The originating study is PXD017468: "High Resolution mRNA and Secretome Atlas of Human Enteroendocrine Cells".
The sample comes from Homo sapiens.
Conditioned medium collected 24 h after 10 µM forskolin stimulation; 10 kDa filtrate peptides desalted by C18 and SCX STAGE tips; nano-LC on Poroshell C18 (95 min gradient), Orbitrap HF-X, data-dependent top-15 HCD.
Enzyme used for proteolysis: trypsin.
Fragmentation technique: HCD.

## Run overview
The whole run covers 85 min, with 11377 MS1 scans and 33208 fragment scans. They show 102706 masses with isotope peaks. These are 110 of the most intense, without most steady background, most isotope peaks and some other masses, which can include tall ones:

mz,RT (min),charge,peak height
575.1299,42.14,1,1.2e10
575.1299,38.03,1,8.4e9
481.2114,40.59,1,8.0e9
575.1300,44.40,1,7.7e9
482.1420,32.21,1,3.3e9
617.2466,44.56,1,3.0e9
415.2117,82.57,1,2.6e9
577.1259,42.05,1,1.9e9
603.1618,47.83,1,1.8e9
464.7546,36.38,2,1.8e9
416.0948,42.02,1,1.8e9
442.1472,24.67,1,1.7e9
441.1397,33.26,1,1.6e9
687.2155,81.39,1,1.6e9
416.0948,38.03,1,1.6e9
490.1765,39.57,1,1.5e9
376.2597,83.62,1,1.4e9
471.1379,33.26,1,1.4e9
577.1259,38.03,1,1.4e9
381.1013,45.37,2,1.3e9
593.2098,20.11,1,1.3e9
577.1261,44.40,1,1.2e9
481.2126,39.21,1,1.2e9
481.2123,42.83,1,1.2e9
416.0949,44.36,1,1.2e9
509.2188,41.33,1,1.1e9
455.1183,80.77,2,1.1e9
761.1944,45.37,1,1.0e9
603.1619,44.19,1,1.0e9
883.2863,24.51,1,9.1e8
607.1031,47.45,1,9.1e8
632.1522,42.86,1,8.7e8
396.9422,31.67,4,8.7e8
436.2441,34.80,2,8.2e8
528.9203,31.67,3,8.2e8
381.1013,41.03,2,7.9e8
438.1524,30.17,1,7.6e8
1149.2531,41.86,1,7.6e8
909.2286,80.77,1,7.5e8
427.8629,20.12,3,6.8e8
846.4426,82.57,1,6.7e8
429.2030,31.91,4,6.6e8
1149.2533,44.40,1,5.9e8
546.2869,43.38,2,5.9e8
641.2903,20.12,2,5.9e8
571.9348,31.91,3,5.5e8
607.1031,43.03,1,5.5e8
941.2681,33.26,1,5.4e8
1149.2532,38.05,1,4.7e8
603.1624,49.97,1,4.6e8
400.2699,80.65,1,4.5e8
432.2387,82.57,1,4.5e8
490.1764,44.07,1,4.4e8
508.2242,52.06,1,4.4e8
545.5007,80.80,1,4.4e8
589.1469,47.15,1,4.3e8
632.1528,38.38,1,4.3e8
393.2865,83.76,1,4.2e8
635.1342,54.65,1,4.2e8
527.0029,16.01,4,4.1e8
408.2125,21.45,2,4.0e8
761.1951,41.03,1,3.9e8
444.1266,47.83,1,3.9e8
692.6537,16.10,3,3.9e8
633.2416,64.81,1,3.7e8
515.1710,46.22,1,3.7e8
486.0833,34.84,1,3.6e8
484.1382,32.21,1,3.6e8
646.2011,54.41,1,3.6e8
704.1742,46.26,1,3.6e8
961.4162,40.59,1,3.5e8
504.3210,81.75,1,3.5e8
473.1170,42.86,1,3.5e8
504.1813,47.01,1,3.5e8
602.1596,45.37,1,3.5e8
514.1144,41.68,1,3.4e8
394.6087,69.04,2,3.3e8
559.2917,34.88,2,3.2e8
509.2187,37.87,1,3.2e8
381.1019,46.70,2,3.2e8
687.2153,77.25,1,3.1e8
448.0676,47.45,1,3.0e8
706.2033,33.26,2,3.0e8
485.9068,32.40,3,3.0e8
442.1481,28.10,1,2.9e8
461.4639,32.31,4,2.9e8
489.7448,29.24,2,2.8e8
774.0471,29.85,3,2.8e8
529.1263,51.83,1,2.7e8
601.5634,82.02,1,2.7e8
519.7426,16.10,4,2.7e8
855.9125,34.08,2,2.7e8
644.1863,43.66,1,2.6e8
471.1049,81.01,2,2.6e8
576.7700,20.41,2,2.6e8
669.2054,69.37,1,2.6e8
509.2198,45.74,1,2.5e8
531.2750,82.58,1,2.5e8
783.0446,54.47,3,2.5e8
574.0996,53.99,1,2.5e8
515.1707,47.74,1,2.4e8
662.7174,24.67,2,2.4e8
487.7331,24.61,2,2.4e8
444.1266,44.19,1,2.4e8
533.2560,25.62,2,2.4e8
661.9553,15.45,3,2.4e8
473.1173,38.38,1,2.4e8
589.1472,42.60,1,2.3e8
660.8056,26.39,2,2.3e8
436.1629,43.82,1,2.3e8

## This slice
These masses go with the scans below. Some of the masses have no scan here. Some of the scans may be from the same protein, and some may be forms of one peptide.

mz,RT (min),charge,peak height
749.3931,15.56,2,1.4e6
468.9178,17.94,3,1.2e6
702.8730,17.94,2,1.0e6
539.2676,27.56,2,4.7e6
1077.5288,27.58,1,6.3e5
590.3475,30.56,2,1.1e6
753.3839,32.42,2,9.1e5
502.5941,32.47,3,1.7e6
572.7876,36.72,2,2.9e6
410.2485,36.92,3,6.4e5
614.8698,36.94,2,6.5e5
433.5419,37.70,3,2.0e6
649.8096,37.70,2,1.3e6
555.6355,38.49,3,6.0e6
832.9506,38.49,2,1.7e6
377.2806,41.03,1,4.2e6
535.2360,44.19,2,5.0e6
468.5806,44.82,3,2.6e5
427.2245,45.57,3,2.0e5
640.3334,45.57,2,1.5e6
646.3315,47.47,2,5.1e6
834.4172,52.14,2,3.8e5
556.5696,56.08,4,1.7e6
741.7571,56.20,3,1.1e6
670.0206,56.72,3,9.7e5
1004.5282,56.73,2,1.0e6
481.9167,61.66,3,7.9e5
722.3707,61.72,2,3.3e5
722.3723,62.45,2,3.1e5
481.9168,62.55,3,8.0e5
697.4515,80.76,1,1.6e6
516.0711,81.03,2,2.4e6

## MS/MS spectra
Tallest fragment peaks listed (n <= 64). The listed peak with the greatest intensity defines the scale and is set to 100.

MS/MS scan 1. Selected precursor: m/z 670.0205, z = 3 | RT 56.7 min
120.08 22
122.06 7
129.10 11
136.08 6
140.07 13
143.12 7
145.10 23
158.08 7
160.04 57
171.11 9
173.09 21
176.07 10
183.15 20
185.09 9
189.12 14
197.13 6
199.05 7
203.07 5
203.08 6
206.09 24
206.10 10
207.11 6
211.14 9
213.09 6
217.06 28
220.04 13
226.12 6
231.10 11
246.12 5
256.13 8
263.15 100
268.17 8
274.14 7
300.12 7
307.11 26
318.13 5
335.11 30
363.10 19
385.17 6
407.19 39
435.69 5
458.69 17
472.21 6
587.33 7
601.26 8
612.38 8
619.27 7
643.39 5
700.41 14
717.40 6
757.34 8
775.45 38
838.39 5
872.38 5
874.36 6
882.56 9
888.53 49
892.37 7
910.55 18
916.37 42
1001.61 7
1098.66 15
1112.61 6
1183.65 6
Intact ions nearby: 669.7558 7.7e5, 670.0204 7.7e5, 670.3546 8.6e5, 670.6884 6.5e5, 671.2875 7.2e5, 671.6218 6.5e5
Match: TATESFASDPILYRPVAVA [90%]
Source protein: Pyruvate kinase PKM (PKM, P14618)
Matched peaks: 120.08 = imm(F), 136.08 = imm(Y), 145.10 = a2, 171.11 = y2-H2O, 173.09 = b2, 189.12 = y2, 256.13 = b3-H2O, 268.17 = int. PVA, 274.14 = b3, 300.12 = int. SDP, 318.13 = int. TES, 385.17 = b4-H2O, 472.21 = b5-H2O, 612.38 = y6, 619.27 = b6-H2O, 643.39 = int. PILYR, 775.45 = y7, 888.53 = y8, 892.37 = b9-H2O, 1001.61 = y9, 1098.66 = y10

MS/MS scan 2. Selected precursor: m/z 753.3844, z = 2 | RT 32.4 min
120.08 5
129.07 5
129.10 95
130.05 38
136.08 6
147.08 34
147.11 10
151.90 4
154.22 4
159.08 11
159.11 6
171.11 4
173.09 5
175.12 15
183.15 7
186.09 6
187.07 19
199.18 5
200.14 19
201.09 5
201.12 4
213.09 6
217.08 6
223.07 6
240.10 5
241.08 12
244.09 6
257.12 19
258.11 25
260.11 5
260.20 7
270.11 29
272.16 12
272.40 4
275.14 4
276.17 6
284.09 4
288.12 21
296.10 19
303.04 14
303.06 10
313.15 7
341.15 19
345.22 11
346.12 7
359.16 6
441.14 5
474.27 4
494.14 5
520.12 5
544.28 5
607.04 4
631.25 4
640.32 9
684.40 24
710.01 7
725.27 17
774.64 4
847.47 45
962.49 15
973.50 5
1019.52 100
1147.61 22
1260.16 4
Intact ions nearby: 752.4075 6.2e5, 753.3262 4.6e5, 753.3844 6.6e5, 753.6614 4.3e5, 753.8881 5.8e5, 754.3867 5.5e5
Match: GETAKGDYPLEAVR [99%]
Source protein: Pyruvate kinase PKM (PKM, P14618)
Matched peaks: 136.08 = imm(Y), 159.08 = a2, 171.11 = int. AV, 173.09 = int. TA, 175.12 = y1, 187.07 = b2, 200.14 = int. AK, 201.09 = int. EA, 270.11 = b3-H2O, 288.12 = b3, 341.15 = b4-H2O, 345.22 = y3, 359.16 = b4, 474.27 = y4, 544.28 = b6, 684.40 = y6, 847.47 = y7, 962.49 = y8, 1019.52 = y9, 1147.61 = y10

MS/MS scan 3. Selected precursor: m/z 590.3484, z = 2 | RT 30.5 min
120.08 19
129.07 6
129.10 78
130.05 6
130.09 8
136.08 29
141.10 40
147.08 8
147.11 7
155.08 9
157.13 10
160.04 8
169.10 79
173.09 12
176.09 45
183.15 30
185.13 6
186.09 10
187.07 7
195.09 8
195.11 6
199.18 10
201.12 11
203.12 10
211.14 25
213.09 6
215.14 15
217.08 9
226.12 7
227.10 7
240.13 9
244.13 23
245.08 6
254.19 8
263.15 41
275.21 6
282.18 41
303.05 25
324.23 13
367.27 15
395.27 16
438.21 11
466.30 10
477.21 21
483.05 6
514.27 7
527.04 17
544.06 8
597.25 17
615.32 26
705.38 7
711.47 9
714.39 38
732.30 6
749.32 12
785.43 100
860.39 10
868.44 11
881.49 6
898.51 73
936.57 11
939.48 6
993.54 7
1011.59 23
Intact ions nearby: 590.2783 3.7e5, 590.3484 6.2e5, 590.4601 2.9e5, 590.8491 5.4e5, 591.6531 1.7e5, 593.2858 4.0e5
Match: APIIAVTRNPQ [99%]
Source protein: Pyruvate kinase PKM (PKM, P14618)
Matched peaks: 129.07 = y1-H2O, 130.05 = y1-NH3, 141.10 = a2, 147.08 = y1, 157.13 = int. IA-CO, 169.10 = b2, 183.15 = int. PI-CO, 185.13 = int. IA, 201.12 = int. VT, 211.14 = int. PI, 226.12 = y2-H2O, 227.10 = y2-NH3, 244.13 = y2, 254.19 = a3, 282.18 = b3, 324.23 = int. PII, 367.27 = a4, 395.27 = b4, 466.30 = b5, 514.27 = y4, 615.32 = y5, 714.39 = y6, 785.43 = y7, 881.49 = y8-NH3, 898.51 = y8, 936.57 = b9, 1011.59 = y9

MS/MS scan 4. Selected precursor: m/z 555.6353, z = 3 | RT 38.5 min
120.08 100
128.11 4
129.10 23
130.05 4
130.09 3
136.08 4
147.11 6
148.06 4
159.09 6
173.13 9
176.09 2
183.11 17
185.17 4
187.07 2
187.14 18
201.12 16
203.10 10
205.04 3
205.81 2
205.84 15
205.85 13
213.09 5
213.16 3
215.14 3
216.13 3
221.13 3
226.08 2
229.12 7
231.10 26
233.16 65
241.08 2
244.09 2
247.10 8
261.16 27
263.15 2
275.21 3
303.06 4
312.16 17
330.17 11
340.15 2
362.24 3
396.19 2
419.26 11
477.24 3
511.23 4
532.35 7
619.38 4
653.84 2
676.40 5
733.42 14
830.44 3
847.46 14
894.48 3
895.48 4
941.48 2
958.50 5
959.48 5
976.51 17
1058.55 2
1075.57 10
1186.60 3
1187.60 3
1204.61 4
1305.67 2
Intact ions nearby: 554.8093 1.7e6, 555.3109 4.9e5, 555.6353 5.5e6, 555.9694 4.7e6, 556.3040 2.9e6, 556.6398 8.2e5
Match: FLVTEVENGGSLGSKK [99%]
Source protein: Pyruvate kinase PKM (PKM, P14618)
Matched peaks: 120.08 = imm(F), 129.10 = y1-H2O, 130.09 = y1-NH3, 147.11 = y1, 173.13 = int. VT-CO, 183.11 = int. VT-H2O, 185.17 = int. LV-CO, 201.12 = int. VT, 203.10 = int. TE-CO, 213.09 = int. TE-H2O, 213.16 = int. LV, 216.13 = int. SK, 226.08 = int. EN-H2O, 229.12 = int. EV, 231.10 = int. TE, 233.16 = a2, 244.09 = int. EN, 261.16 = b2, 275.21 = y2, 312.16 = int. VTE-H2O, 330.17 = int. VTE, 362.24 = y3, 419.26 = y4, 532.35 = y5, 619.38 = y6, 676.40 = y7, 733.42 = y8, 830.44 = y9-NH3, 847.46 = y9, 958.50 = y10-H2O, 959.48 = y10-NH3, 976.51 = y10, 1058.55 = y11-NH3, 1075.57 = y11, 1186.60 = y12-H2O, 1187.60 = y12-NH3, 1204.61 = y12, 1305.67 = y13

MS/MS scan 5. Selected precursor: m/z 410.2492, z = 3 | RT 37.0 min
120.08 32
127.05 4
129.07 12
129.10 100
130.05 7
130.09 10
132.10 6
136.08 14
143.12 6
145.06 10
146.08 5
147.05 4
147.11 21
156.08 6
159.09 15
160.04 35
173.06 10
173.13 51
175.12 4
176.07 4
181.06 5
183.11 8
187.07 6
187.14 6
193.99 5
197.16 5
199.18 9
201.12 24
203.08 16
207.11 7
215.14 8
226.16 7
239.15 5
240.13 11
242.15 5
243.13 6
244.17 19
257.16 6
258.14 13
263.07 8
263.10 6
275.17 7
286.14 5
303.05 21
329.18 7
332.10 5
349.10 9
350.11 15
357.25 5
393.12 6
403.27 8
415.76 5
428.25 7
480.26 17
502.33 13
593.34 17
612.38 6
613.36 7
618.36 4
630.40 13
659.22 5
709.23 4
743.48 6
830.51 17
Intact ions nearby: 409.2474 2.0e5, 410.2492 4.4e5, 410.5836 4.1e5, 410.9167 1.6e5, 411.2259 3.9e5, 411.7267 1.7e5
Match: DGLISLQVKQK [99%]
Source protein: Pyruvate kinase PKM (PKM, P14618)
Matched peaks: 129.10 = y1-H2O, 130.09 = y1-NH3, 145.06 = a2, 147.11 = y1, 173.06 = b2, 257.16 = y2-H2O, 258.14 = a3, 275.17 = y2, 286.14 = b3, 403.27 = y3, 415.76 = y7++, 502.33 = y4, 613.36 = y5-NH3, 630.40 = y5, 743.48 = y6, 830.51 = y7

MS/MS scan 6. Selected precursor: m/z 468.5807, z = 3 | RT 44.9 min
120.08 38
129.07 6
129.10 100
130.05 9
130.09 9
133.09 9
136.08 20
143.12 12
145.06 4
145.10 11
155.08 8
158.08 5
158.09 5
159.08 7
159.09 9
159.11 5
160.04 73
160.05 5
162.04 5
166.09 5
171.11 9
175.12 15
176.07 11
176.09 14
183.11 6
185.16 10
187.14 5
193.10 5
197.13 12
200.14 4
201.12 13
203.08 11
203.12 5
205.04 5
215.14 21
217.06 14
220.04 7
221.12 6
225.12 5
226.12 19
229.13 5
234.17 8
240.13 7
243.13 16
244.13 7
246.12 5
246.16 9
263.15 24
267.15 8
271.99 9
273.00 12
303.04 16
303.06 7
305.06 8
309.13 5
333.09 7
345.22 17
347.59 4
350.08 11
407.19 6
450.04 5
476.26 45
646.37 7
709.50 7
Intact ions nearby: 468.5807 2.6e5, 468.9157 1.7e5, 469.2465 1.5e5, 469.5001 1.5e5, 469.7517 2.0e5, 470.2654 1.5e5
Match: EILEASDGIMVAR [99%]
Source protein: Pyruvate kinase PKM (PKM, P14618)
Matched peaks: 158.09 = y1-NH3, 175.12 = y1, 215.14 = a2, 225.12 = b2-H2O, 229.13 = y2-NH3, 243.13 = b2, 246.16 = y2, 345.22 = y3, 476.26 = y4, 646.37 = y6

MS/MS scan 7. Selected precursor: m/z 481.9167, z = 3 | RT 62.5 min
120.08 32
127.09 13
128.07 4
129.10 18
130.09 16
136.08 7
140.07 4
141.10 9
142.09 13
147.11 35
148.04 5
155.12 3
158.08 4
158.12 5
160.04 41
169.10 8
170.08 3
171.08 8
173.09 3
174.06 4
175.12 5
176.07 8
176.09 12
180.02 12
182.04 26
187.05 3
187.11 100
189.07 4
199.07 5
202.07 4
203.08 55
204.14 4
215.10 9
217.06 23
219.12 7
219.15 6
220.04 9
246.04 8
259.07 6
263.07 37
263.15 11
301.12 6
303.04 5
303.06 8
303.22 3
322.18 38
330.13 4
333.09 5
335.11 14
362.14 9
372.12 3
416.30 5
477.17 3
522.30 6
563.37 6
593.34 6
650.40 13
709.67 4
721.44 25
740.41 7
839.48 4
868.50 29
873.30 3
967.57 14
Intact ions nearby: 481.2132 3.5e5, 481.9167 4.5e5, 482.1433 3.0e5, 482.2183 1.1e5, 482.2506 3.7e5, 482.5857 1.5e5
Match: DVDM[+15.9949]VFASFIRK [99%]
Source protein: Pyruvate kinase PKM (PKM, P14618)
Matched peaks: 120.08 = imm(F), 129.10 = y1-H2O, 130.09 = y1-NH3, 147.11 = y1, 187.11 = a2, 215.10 = b2, 303.22 = y2, 330.13 = b3, 362.14 = int. VDM[+15.9949], 416.30 = y3, 477.17 = b4, 563.37 = y4, 650.40 = y5, 721.44 = y6, 868.50 = y7, 967.57 = y8

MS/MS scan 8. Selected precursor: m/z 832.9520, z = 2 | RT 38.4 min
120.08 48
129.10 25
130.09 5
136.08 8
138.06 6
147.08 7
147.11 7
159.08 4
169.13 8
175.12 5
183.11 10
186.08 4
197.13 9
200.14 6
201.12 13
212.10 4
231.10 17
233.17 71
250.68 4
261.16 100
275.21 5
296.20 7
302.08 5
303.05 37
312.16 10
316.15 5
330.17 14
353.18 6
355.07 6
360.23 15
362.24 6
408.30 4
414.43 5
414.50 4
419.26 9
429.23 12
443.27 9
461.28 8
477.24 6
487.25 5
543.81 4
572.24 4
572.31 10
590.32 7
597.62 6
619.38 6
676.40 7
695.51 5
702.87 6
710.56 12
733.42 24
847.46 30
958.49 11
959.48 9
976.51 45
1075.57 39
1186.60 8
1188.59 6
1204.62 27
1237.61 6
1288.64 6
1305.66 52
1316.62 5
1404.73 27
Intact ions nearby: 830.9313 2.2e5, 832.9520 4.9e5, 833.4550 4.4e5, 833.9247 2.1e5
The same neutral mass as scan 4, at another charge and at about the same time. Shared peaks include that scan's y6, y7, y8, y9, y10, y11, y12 and y13.
Match: FLVTEVENGGSLGSKK [99%]
Source protein: Pyruvate kinase PKM (PKM, P14618)
Matched peaks: 120.08 = imm(F), 129.10 = y1-H2O, 130.09 = y1-NH3, 147.11 = y1, 183.11 = int. VT-H2O, 201.12 = int. VT, 231.10 = int. TE, 233.17 = a2, 261.16 = b2, 275.21 = y2, 312.16 = int. VTE-H2O, 330.17 = int. VTE, 360.23 = b3, 362.24 = y3, 419.26 = y4, 429.23 = int. VTEV, 443.27 = b4-H2O, 461.28 = b4, 572.31 = b5-H2O, 590.32 = b5, 619.38 = y6, 676.40 = y7, 702.87 = y14++, 733.42 = y8, 847.46 = y9, 958.49 = y10-H2O, 959.48 = y10-NH3, 976.51 = y10, 1075.57 = y11, 1186.60 = y12-H2O, 1204.62 = y12, 1288.64 = y13-NH3, 1305.66 = y13, 1404.73 = y14

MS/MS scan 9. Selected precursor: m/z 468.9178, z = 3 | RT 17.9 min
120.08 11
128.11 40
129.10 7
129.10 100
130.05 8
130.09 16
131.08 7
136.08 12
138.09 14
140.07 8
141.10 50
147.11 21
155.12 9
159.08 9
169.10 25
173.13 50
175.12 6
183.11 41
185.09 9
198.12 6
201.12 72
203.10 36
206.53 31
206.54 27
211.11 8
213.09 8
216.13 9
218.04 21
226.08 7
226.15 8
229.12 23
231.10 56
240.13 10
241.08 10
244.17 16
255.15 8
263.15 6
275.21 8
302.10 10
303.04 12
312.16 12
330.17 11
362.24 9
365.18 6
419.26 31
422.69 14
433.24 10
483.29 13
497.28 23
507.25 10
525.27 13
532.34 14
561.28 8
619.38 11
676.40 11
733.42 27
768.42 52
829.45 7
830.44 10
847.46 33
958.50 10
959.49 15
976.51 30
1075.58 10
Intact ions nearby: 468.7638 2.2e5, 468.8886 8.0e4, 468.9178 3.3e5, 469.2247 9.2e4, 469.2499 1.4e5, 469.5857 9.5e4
Relative to scan 4, this peptide measures about 260.15 Da lighter. Recurring here: that scan's y4, y5, y6, y7, y8, y9, y10 and y11.
Match: VTEVENGGSLGSKK [99%]
Source protein: Pyruvate kinase PKM (PKM, P14618)
Matched peaks: 129.10 = y1-H2O, 130.09 = y1-NH3, 147.11 = y1, 173.13 = a2, 183.11 = b2-H2O, 201.12 = b2, 275.21 = y2, 312.16 = b3-H2O, 330.17 = b3, 362.24 = y3, 419.26 = y4, 532.34 = y5, 619.38 = y6, 676.40 = y7, 733.42 = y8, 829.45 = y9-H2O, 830.44 = y9-NH3, 847.46 = y9, 958.50 = y10-H2O, 959.49 = y10-NH3, 976.51 = y10, 1075.58 = y11

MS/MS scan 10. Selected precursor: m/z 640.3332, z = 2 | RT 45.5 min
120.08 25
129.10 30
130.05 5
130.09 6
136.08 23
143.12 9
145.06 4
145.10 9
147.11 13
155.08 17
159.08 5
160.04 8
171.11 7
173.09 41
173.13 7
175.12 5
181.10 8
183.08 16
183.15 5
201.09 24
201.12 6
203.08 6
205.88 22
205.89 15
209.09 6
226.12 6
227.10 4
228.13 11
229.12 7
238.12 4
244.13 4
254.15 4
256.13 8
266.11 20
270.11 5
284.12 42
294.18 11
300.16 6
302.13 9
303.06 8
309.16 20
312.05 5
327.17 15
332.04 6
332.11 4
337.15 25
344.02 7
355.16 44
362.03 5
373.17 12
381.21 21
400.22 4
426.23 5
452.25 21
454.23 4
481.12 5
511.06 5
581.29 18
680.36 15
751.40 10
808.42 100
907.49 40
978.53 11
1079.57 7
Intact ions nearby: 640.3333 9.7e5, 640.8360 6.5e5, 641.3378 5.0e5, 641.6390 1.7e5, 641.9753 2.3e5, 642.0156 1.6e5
Match: EATAVGAVEASFK [99%]
Source protein: Pyruvate kinase PKM (PKM, P14618)
Matched peaks: 120.08 = imm(F), 129.10 = y1-H2O, 130.09 = y1-NH3, 143.12 = int. AV-CO, 147.11 = y1, 159.08 = int. AS, 171.11 = int. AV, 173.09 = a2, 183.08 = b2-H2O, 201.09 = b2, 201.12 = int. VE-CO, 226.12 = int. ATA-H2O, 228.13 = int. AVG, 229.12 = int. VE, 244.13 = int. ATA, 284.12 = b3-H2O, 294.18 = y2, 300.16 = int. AVE, 302.13 = b3, 355.16 = b4-H2O, 373.17 = b4, 381.21 = y3, 452.25 = y4, 454.23 = b5-H2O, 581.29 = y5, 680.36 = y6, 751.40 = y7, 808.42 = y8, 907.49 = y9, 978.53 = y10, 1079.57 = y11

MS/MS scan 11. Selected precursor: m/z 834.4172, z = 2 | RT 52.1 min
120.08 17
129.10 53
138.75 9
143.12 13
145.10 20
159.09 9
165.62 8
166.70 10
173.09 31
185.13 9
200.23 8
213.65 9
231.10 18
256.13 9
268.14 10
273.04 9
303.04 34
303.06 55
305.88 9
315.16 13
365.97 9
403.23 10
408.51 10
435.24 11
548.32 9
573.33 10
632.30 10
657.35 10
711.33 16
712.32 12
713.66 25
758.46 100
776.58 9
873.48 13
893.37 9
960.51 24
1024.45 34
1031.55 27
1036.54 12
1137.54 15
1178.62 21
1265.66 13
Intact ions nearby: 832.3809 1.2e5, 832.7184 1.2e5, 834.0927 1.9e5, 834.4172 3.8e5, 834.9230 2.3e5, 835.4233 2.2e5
Compared with scan 1, the neutral mass is about 340.22 Da lighter. The peaks in common include scan 1's b2. Shifted by that mass: scan 1's y8 to 548.32 (y4 here), y10 to 758.46 (y6 here).
Match: TATESFASDPILYRP [99%]
Source protein: Pyruvate kinase PKM (PKM, P14618)
Matched peaks: 120.08 = imm(F), 145.10 = a2, 173.09 = b2, 256.13 = b3-H2O, 435.24 = y3, 548.32 = y4, 758.46 = y6, 873.48 = y7, 960.51 = y8, 1031.55 = y9, 1178.62 = y10, 1265.66 = y11

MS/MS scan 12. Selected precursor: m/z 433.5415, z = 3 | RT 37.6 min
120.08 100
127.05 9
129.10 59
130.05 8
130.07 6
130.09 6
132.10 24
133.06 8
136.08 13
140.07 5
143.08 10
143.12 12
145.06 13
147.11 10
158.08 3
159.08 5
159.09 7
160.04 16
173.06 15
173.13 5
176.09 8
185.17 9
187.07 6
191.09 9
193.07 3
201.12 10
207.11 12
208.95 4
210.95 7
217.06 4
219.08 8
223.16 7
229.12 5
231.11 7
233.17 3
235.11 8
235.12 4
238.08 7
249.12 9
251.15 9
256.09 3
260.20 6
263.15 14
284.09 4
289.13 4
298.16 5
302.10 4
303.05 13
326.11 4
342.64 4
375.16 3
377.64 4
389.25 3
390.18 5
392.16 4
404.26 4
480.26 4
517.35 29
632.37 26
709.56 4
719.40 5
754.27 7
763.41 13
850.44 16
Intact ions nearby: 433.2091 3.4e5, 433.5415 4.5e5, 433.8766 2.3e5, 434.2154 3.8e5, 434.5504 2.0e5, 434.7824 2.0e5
Match: DGEFSMDLRTK [99%]
Source protein: Profilin-1 (PFN1, P07737)
Matched peaks: 120.08 = imm(F), 129.10 = y1-H2O, 130.09 = y1-NH3, 145.06 = a2, 147.11 = y1, 173.06 = b2, 284.09 = b3-H2O, 302.10 = b3, 404.26 = y3, 517.35 = y4, 632.37 = y5, 763.41 = y6, 850.44 = y7

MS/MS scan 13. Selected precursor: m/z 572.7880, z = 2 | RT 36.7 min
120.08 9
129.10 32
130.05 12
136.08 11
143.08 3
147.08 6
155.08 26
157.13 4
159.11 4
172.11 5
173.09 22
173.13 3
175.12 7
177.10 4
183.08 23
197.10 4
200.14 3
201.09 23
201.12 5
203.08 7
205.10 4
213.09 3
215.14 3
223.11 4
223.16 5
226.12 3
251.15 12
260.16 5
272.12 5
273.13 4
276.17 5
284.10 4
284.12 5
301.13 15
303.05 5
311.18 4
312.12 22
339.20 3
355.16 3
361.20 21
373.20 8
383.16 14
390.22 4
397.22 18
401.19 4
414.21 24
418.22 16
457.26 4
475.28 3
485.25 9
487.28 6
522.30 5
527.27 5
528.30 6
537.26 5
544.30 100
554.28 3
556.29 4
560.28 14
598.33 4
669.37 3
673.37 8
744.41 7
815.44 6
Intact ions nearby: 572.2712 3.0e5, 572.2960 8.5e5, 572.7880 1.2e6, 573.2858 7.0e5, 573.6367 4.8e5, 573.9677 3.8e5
Match: EAEAAIYHLQ [99%]
Source protein: Pyruvate kinase PKM (PKM, P14618)
Matched peaks: 130.05 = y1-NH3, 136.08 = imm(Y), 147.08 = y1, 173.09 = a2, 183.08 = b2-H2O, 201.09 = b2, 260.16 = y2, 272.12 = int. AEA, 312.12 = b3-H2O, 383.16 = b4-H2O, 397.22 = y3, 414.21 = int. IYH, 485.25 = int. AIYH, 560.28 = y4, 673.37 = y5, 744.41 = y6, 815.44 = y7

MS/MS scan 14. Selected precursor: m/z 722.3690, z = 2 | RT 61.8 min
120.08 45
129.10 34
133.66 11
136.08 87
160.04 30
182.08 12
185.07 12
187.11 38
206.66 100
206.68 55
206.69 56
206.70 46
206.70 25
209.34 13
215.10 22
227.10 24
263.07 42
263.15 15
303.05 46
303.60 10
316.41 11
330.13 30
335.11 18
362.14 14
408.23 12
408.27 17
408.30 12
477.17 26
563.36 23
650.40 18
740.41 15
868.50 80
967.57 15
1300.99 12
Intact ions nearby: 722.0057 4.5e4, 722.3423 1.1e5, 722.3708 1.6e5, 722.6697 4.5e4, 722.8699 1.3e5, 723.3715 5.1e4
The same neutral mass as scan 7, at another charge. Recurring here: that scan's b2, b3, b4, y4, y5, y7 and y8.
Match: DVDM[+15.9949]VFASFIRK [99%]
Source protein: Pyruvate kinase PKM (PKM, P14618)
Matched peaks: 120.08 = imm(F), 129.10 = y1-H2O, 187.11 = a2, 215.10 = b2, 330.13 = b3, 362.14 = int. VDM[+15.9949], 477.17 = b4, 563.36 = y4, 650.40 = y5, 868.50 = y7, 967.57 = y8

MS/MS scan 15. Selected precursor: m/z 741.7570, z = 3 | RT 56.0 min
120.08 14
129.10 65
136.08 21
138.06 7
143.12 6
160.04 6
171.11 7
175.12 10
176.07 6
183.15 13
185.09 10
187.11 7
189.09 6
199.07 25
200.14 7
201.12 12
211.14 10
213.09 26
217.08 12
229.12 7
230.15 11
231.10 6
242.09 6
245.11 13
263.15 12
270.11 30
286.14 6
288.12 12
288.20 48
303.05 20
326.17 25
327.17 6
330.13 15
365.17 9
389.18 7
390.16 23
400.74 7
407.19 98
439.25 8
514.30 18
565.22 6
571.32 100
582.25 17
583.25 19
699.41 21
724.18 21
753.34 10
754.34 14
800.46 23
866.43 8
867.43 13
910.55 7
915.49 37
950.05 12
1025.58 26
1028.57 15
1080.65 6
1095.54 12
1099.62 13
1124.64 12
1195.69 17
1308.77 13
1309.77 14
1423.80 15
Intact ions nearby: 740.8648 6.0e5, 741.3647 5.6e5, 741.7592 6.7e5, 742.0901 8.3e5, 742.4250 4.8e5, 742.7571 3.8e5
Match: DPILYRPVAVALDTKGPEIR [99%]
Source protein: Pyruvate kinase PKM (PKM, P14618)
Matched peaks: 136.08 = imm(Y), 143.12 = int. VA-CO, 171.11 = int. VA, 175.12 = y1, 183.15 = int. PI-CO, 185.09 = a2, 189.09 = int. DT-CO, 199.07 = int. DT-H2O, 201.12 = int. LD-CO, 211.14 = int. PI, 213.09 = b2, 217.08 = int. DT, 229.12 = int. LD, 230.15 = int. TK, 288.20 = y2, 326.17 = b3, 400.74 = y7++, 439.25 = b4, 514.30 = y4, 571.32 = y5, 699.41 = y6, 800.46 = y7, 915.49 = y8, 1025.58 = b9, 1028.57 = y9, 1099.62 = y10, 1124.64 = b10, 1195.69 = b11, 1308.77 = b12, 1309.77 = b12 isotope, 1423.80 = b13

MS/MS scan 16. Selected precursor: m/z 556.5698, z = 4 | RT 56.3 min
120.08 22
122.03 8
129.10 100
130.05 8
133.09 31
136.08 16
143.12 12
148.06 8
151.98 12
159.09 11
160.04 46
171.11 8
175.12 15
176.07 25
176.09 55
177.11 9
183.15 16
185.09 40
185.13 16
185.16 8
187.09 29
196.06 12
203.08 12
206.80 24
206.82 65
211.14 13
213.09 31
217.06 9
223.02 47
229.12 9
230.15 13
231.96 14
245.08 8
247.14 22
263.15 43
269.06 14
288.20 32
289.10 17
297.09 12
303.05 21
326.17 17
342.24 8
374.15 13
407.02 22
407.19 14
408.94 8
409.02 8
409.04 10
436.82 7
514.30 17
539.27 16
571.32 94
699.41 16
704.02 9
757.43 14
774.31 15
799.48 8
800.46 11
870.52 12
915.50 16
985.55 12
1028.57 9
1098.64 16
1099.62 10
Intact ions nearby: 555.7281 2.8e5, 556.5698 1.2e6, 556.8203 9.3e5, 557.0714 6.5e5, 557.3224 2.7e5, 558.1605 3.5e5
The same neutral mass as scan 15, in a different charge state and at about the same time. Shared peaks include scan 15's y1, y2, y4, y5, y6, y7, y8 and y9.
Match: DPILYRPVAVALDTKGPEIR [99%]
Source protein: Pyruvate kinase PKM (PKM, P14618)
Matched peaks: 136.08 = imm(Y), 175.12 = y1, 185.09 = a2, 213.09 = b2, 288.20 = y2, 326.17 = b3, 514.30 = y4, 571.32 = y5, 699.41 = y6, 800.46 = y7, 915.50 = y8, 1028.57 = y9

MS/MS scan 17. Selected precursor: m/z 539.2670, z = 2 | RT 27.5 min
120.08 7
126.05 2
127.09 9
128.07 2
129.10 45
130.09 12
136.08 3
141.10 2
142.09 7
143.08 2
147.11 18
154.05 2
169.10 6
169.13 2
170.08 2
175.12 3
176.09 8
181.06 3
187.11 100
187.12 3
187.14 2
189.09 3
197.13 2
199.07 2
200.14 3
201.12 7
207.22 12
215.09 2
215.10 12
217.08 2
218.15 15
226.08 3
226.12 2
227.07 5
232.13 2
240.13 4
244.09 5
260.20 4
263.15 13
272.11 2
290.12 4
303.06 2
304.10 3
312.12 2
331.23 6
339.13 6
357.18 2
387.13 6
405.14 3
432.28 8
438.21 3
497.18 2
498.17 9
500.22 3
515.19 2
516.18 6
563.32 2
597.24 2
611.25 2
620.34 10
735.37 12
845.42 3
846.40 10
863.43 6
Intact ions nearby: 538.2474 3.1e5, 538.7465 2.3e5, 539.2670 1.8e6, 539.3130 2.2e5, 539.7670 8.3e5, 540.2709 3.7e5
Match: DVQDGMTIAK [99%]
Source protein: Aldehyde dehydrogenase, mitochondrial (ALDH2, P05091)
Matched peaks: 129.10 = y1-H2O, 130.09 = y1-NH3, 147.11 = y1, 187.11 = a2, 200.14 = y2-H2O, 201.12 = y2-NH3, 215.10 = b2, 218.15 = y2, 244.09 = int. QD, 272.11 = int. GMT-H2O, 290.12 = int. GMT, 304.10 = int. DGM, 331.23 = y3, 405.14 = int. DGMT, 432.28 = y4, 563.32 = y5, 620.34 = y6, 735.37 = y7, 845.42 = y8-H2O, 846.40 = y8-NH3, 863.43 = y8

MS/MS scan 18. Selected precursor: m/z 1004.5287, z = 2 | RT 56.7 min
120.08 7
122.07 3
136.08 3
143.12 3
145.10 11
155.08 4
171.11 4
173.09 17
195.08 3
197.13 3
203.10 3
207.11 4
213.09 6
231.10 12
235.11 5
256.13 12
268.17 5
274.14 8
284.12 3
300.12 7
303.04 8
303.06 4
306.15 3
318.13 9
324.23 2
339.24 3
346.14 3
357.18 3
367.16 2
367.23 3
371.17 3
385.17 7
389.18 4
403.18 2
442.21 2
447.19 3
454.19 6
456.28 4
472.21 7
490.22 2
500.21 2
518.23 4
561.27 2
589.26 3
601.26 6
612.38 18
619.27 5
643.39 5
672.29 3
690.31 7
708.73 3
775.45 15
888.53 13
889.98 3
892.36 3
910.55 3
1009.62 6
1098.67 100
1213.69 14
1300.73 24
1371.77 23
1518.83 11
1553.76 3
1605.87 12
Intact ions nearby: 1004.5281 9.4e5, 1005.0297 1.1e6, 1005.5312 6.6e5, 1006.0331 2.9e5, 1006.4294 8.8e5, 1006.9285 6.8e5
Same neutral mass as scan 1, at another charge and at about the same time. The peaks in common include that scan's b2, b3, y6, y7, y8 and y10.
Match: TATESFASDPILYRPVAVA [99%]
Source protein: Pyruvate kinase PKM (PKM, P14618)
Matched peaks: 120.08 = imm(F), 136.08 = imm(Y), 145.10 = a2, 155.08 = b2-H2O, 171.11 = y2-H2O, 173.09 = b2, 197.13 = int. PV, 203.10 = int. TE-CO, 207.11 = int. SF-CO, 213.09 = int. DP, 231.10 = int. TE, 235.11 = int. SF, 256.13 = b3-H2O, 268.17 = int. PVA, 274.14 = b3, 300.12 = int. SDP, 306.15 = int. SFA, 318.13 = int. TES, 324.23 = int. PIL, 367.23 = int. PVAV, 385.17 = b4-H2O, 403.18 = b4, 456.28 = y5, 472.21 = b5-H2O, 612.38 = y6, 619.27 = b6-H2O, 643.39 = int. PILYR, 690.31 = b7-H2O, 775.45 = y7, 888.53 = y8, 892.36 = b9-H2O, 1098.67 = y10, 1213.69 = y11, 1300.73 = y12, 1371.77 = y13, 1518.83 = y14, 1605.87 = y15

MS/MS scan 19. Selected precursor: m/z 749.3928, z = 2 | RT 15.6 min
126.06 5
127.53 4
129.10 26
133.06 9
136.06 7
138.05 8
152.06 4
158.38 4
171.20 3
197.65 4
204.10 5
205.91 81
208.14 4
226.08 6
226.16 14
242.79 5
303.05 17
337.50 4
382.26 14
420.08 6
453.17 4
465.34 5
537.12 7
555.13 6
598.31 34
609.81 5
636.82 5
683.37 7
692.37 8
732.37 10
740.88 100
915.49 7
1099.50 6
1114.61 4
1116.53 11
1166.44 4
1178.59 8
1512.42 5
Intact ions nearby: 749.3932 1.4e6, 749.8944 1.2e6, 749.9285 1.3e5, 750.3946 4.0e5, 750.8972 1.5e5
Match: KPRPTRAEGSDVAN [75%]
Source protein: Pyruvate kinase PKM (PKM, P14618), if the peptide is right
Matched peaks: 133.06 = y1, 204.10 = y2, 208.14 = b2-H2O, 226.16 = b2, 382.26 = b3, 598.31 = b11++, 636.82 = y12++, 683.37 = b13++, 740.88 = parent-NH3++, 1099.50 = y11-NH3, 1116.53 = y11, 1178.59 = b11-NH3

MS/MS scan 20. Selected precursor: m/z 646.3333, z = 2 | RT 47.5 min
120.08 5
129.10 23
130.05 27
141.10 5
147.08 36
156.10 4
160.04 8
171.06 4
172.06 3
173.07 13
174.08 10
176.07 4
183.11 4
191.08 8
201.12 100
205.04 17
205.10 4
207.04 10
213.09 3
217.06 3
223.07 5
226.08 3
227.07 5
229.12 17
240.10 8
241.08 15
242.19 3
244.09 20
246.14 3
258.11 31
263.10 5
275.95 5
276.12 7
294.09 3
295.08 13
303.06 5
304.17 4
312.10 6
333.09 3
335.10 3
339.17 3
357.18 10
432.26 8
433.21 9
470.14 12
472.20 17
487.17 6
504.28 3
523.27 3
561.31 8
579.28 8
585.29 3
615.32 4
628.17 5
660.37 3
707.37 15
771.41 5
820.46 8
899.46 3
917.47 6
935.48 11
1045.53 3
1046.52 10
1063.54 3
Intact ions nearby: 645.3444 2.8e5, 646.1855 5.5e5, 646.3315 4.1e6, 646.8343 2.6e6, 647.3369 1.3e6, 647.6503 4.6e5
Match: DIQDLKFGVEQ [99%]
Source protein: Pyruvate kinase PKM (PKM, P14618)
Matched peaks: 120.08 = imm(F), 130.05 = y1-NH3, 147.08 = y1, 201.12 = a2, 205.10 = int. FG, 229.12 = b2, 242.19 = int. LK, 244.09 = int. QD, 258.11 = y2-H2O, 276.12 = y2, 304.17 = int. FGV, 339.17 = b3-H2O, 357.18 = b3, 432.26 = int. KFGV, 433.21 = int. FGVE, 472.20 = b4, 504.28 = int. DLKF, 523.27 = y9-H2O++, 579.28 = y5, 585.29 = b5, 707.37 = y6, 820.46 = y7, 899.46 = b8-H2O, 917.47 = b8, 935.48 = y8, 1045.53 = y9-H2O, 1046.52 = y9-NH3, 1063.54 = y9

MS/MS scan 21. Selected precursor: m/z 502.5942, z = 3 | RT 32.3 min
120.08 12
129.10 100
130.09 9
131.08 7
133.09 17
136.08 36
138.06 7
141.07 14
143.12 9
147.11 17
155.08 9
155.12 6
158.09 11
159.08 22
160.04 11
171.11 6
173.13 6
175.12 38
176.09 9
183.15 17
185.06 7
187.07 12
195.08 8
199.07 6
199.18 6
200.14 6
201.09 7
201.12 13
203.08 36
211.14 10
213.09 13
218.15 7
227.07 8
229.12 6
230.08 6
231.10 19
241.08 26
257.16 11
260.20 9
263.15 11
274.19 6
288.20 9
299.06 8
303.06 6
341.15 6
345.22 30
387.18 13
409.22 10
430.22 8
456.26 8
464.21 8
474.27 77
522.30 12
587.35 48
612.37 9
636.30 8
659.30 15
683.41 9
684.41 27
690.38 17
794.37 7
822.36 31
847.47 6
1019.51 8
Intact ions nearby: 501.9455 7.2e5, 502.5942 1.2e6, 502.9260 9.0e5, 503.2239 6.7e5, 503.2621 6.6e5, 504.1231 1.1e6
The same neutral mass as scan 2, at another charge and at about the same time. The peaks in common include scan 2's b2, y1, y3, y4, y6, y7 and y9.
Match: GETAKGDYPLEAVR [99%]
Source protein: Pyruvate kinase PKM (PKM, P14618)
Matched peaks: 136.08 = imm(Y), 143.12 = int. AV-CO, 158.09 = y1-NH3, 159.08 = a2, 171.11 = int. AV, 175.12 = y1, 183.15 = int. PL-CO, 187.07 = b2, 200.14 = int. AK, 201.09 = int. EA, 211.14 = int. PL, 213.09 = int. ET-H2O, 231.10 = int. ET, 257.16 = y2-NH3, 274.19 = y2, 341.15 = b4-H2O, 345.22 = y3, 456.26 = y4-H2O, 464.21 = int. KGDY, 474.27 = y4, 587.35 = y5, 659.30 = b7, 684.41 = y6, 794.37 = a8, 822.36 = b8, 847.47 = y7, 1019.51 = y9

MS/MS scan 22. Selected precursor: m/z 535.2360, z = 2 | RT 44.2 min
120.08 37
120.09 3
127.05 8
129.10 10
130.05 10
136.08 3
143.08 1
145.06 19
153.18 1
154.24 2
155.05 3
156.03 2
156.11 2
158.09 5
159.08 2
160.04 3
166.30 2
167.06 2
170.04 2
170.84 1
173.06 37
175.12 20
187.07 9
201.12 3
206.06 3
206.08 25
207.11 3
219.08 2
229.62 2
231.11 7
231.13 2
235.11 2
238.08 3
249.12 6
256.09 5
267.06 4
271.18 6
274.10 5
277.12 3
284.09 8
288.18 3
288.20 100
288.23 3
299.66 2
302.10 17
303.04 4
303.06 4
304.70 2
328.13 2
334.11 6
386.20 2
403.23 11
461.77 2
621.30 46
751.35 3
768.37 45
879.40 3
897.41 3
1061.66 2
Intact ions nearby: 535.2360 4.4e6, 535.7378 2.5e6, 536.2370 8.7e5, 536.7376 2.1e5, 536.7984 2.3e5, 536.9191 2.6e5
Compared with scan 12, this peptide measures about 229.15 Da lighter. Recurring here: that scan's b2 and b3. Shifted by that mass: that scan's y3 to 175.12 (y1 here), y4 to 288.20 (y2 here), y5 to 403.23 (y3 here), y7 to 621.30 (y5 here).
Match: DGEFSMDLR [99%]
Source protein: Profilin-1 (PFN1, P07737)
Matched peaks: 120.08 = imm(F), 145.06 = a2, 155.05 = b2-H2O, 158.09 = y1-NH3, 159.08 = int. GE-CO, 173.06 = b2, 175.12 = y1, 187.07 = int. GE, 207.11 = int. FS-CO, 219.08 = int. SM, 235.11 = int. FS, 249.12 = int. EF-CO, 271.18 = y2-NH3, 274.10 = a3, 277.12 = int. EF, 284.09 = b3-H2O, 288.20 = y2, 302.10 = b3, 334.11 = int. SMD, 386.20 = y3-NH3, 403.23 = y3, 621.30 = y5, 751.35 = y6-NH3, 768.37 = y6, 879.40 = y7-H2O, 897.41 = y7

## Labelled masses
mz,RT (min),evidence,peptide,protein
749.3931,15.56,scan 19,KPRPTRAEGSDVAN (uncertain),"PKM, if the peptide is right"
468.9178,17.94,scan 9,VTEVENGGSLGSKK,PKM
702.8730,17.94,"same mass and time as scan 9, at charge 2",VTEVENGGSLGSKK,PKM
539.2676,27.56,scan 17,DVQDGMTIAK,ALDH2
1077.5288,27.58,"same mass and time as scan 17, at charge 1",DVQDGMTIAK,ALDH2
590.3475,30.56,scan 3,APIIAVTRNPQ,PKM
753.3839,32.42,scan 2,GETAKGDYPLEAVR,PKM
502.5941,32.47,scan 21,GETAKGDYPLEAVR,PKM
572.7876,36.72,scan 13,EAEAAIYHLQ,PKM
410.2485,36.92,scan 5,DGLISLQVKQK,PKM
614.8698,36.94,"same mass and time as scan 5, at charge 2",DGLISLQVKQK,PKM
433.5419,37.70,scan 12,DGEFSMDLRTK,PFN1
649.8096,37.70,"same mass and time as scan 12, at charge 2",DGEFSMDLRTK,PFN1
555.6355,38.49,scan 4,FLVTEVENGGSLGSKK,PKM
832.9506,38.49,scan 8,FLVTEVENGGSLGSKK,PKM
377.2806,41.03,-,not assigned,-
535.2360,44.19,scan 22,DGEFSMDLR,PFN1
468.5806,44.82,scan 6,EILEASDGIMVAR,PKM
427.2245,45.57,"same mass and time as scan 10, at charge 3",EATAVGAVEASFK,PKM
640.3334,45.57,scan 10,EATAVGAVEASFK,PKM
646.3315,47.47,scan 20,DIQDLKFGVEQ,PKM
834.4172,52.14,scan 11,TATESFASDPILYRP,PKM
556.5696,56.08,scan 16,DPILYRPVAVALDTKGPEIR,PKM
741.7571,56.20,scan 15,DPILYRPVAVALDTKGPEIR,PKM
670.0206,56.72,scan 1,TATESFASDPILYRPVAVA,PKM
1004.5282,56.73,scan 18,TATESFASDPILYRPVAVA,PKM
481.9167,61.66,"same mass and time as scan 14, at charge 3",DVDM[+15.9949]VFASFIRK,PKM
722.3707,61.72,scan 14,DVDM[+15.9949]VFASFIRK,PKM
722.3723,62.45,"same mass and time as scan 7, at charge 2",DVDM[+15.9949]VFASFIRK,PKM
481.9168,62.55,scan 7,DVDM[+15.9949]VFASFIRK,PKM
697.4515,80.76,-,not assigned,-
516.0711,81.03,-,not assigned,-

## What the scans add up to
- Scans 1, 2, 3, 4, 5, 6, 7, 8, 9, 10, 11, 13, 14, 15, 16, 18, 20 and 21: 13 peptides of Pyruvate kinase PKM (PKM, P14618). These scans cover residues 93-120, 178-188, 192-207, 225-247, 282-294, 363-376, 384-393, 410-422 and 448-458 of its 531 residues. Scan 19 may belong here too.
- Scans 12 and 22: 2 peptides of Profilin-1 (PFN1, P07737). These scans cover residues 81-91 of its 140 residues.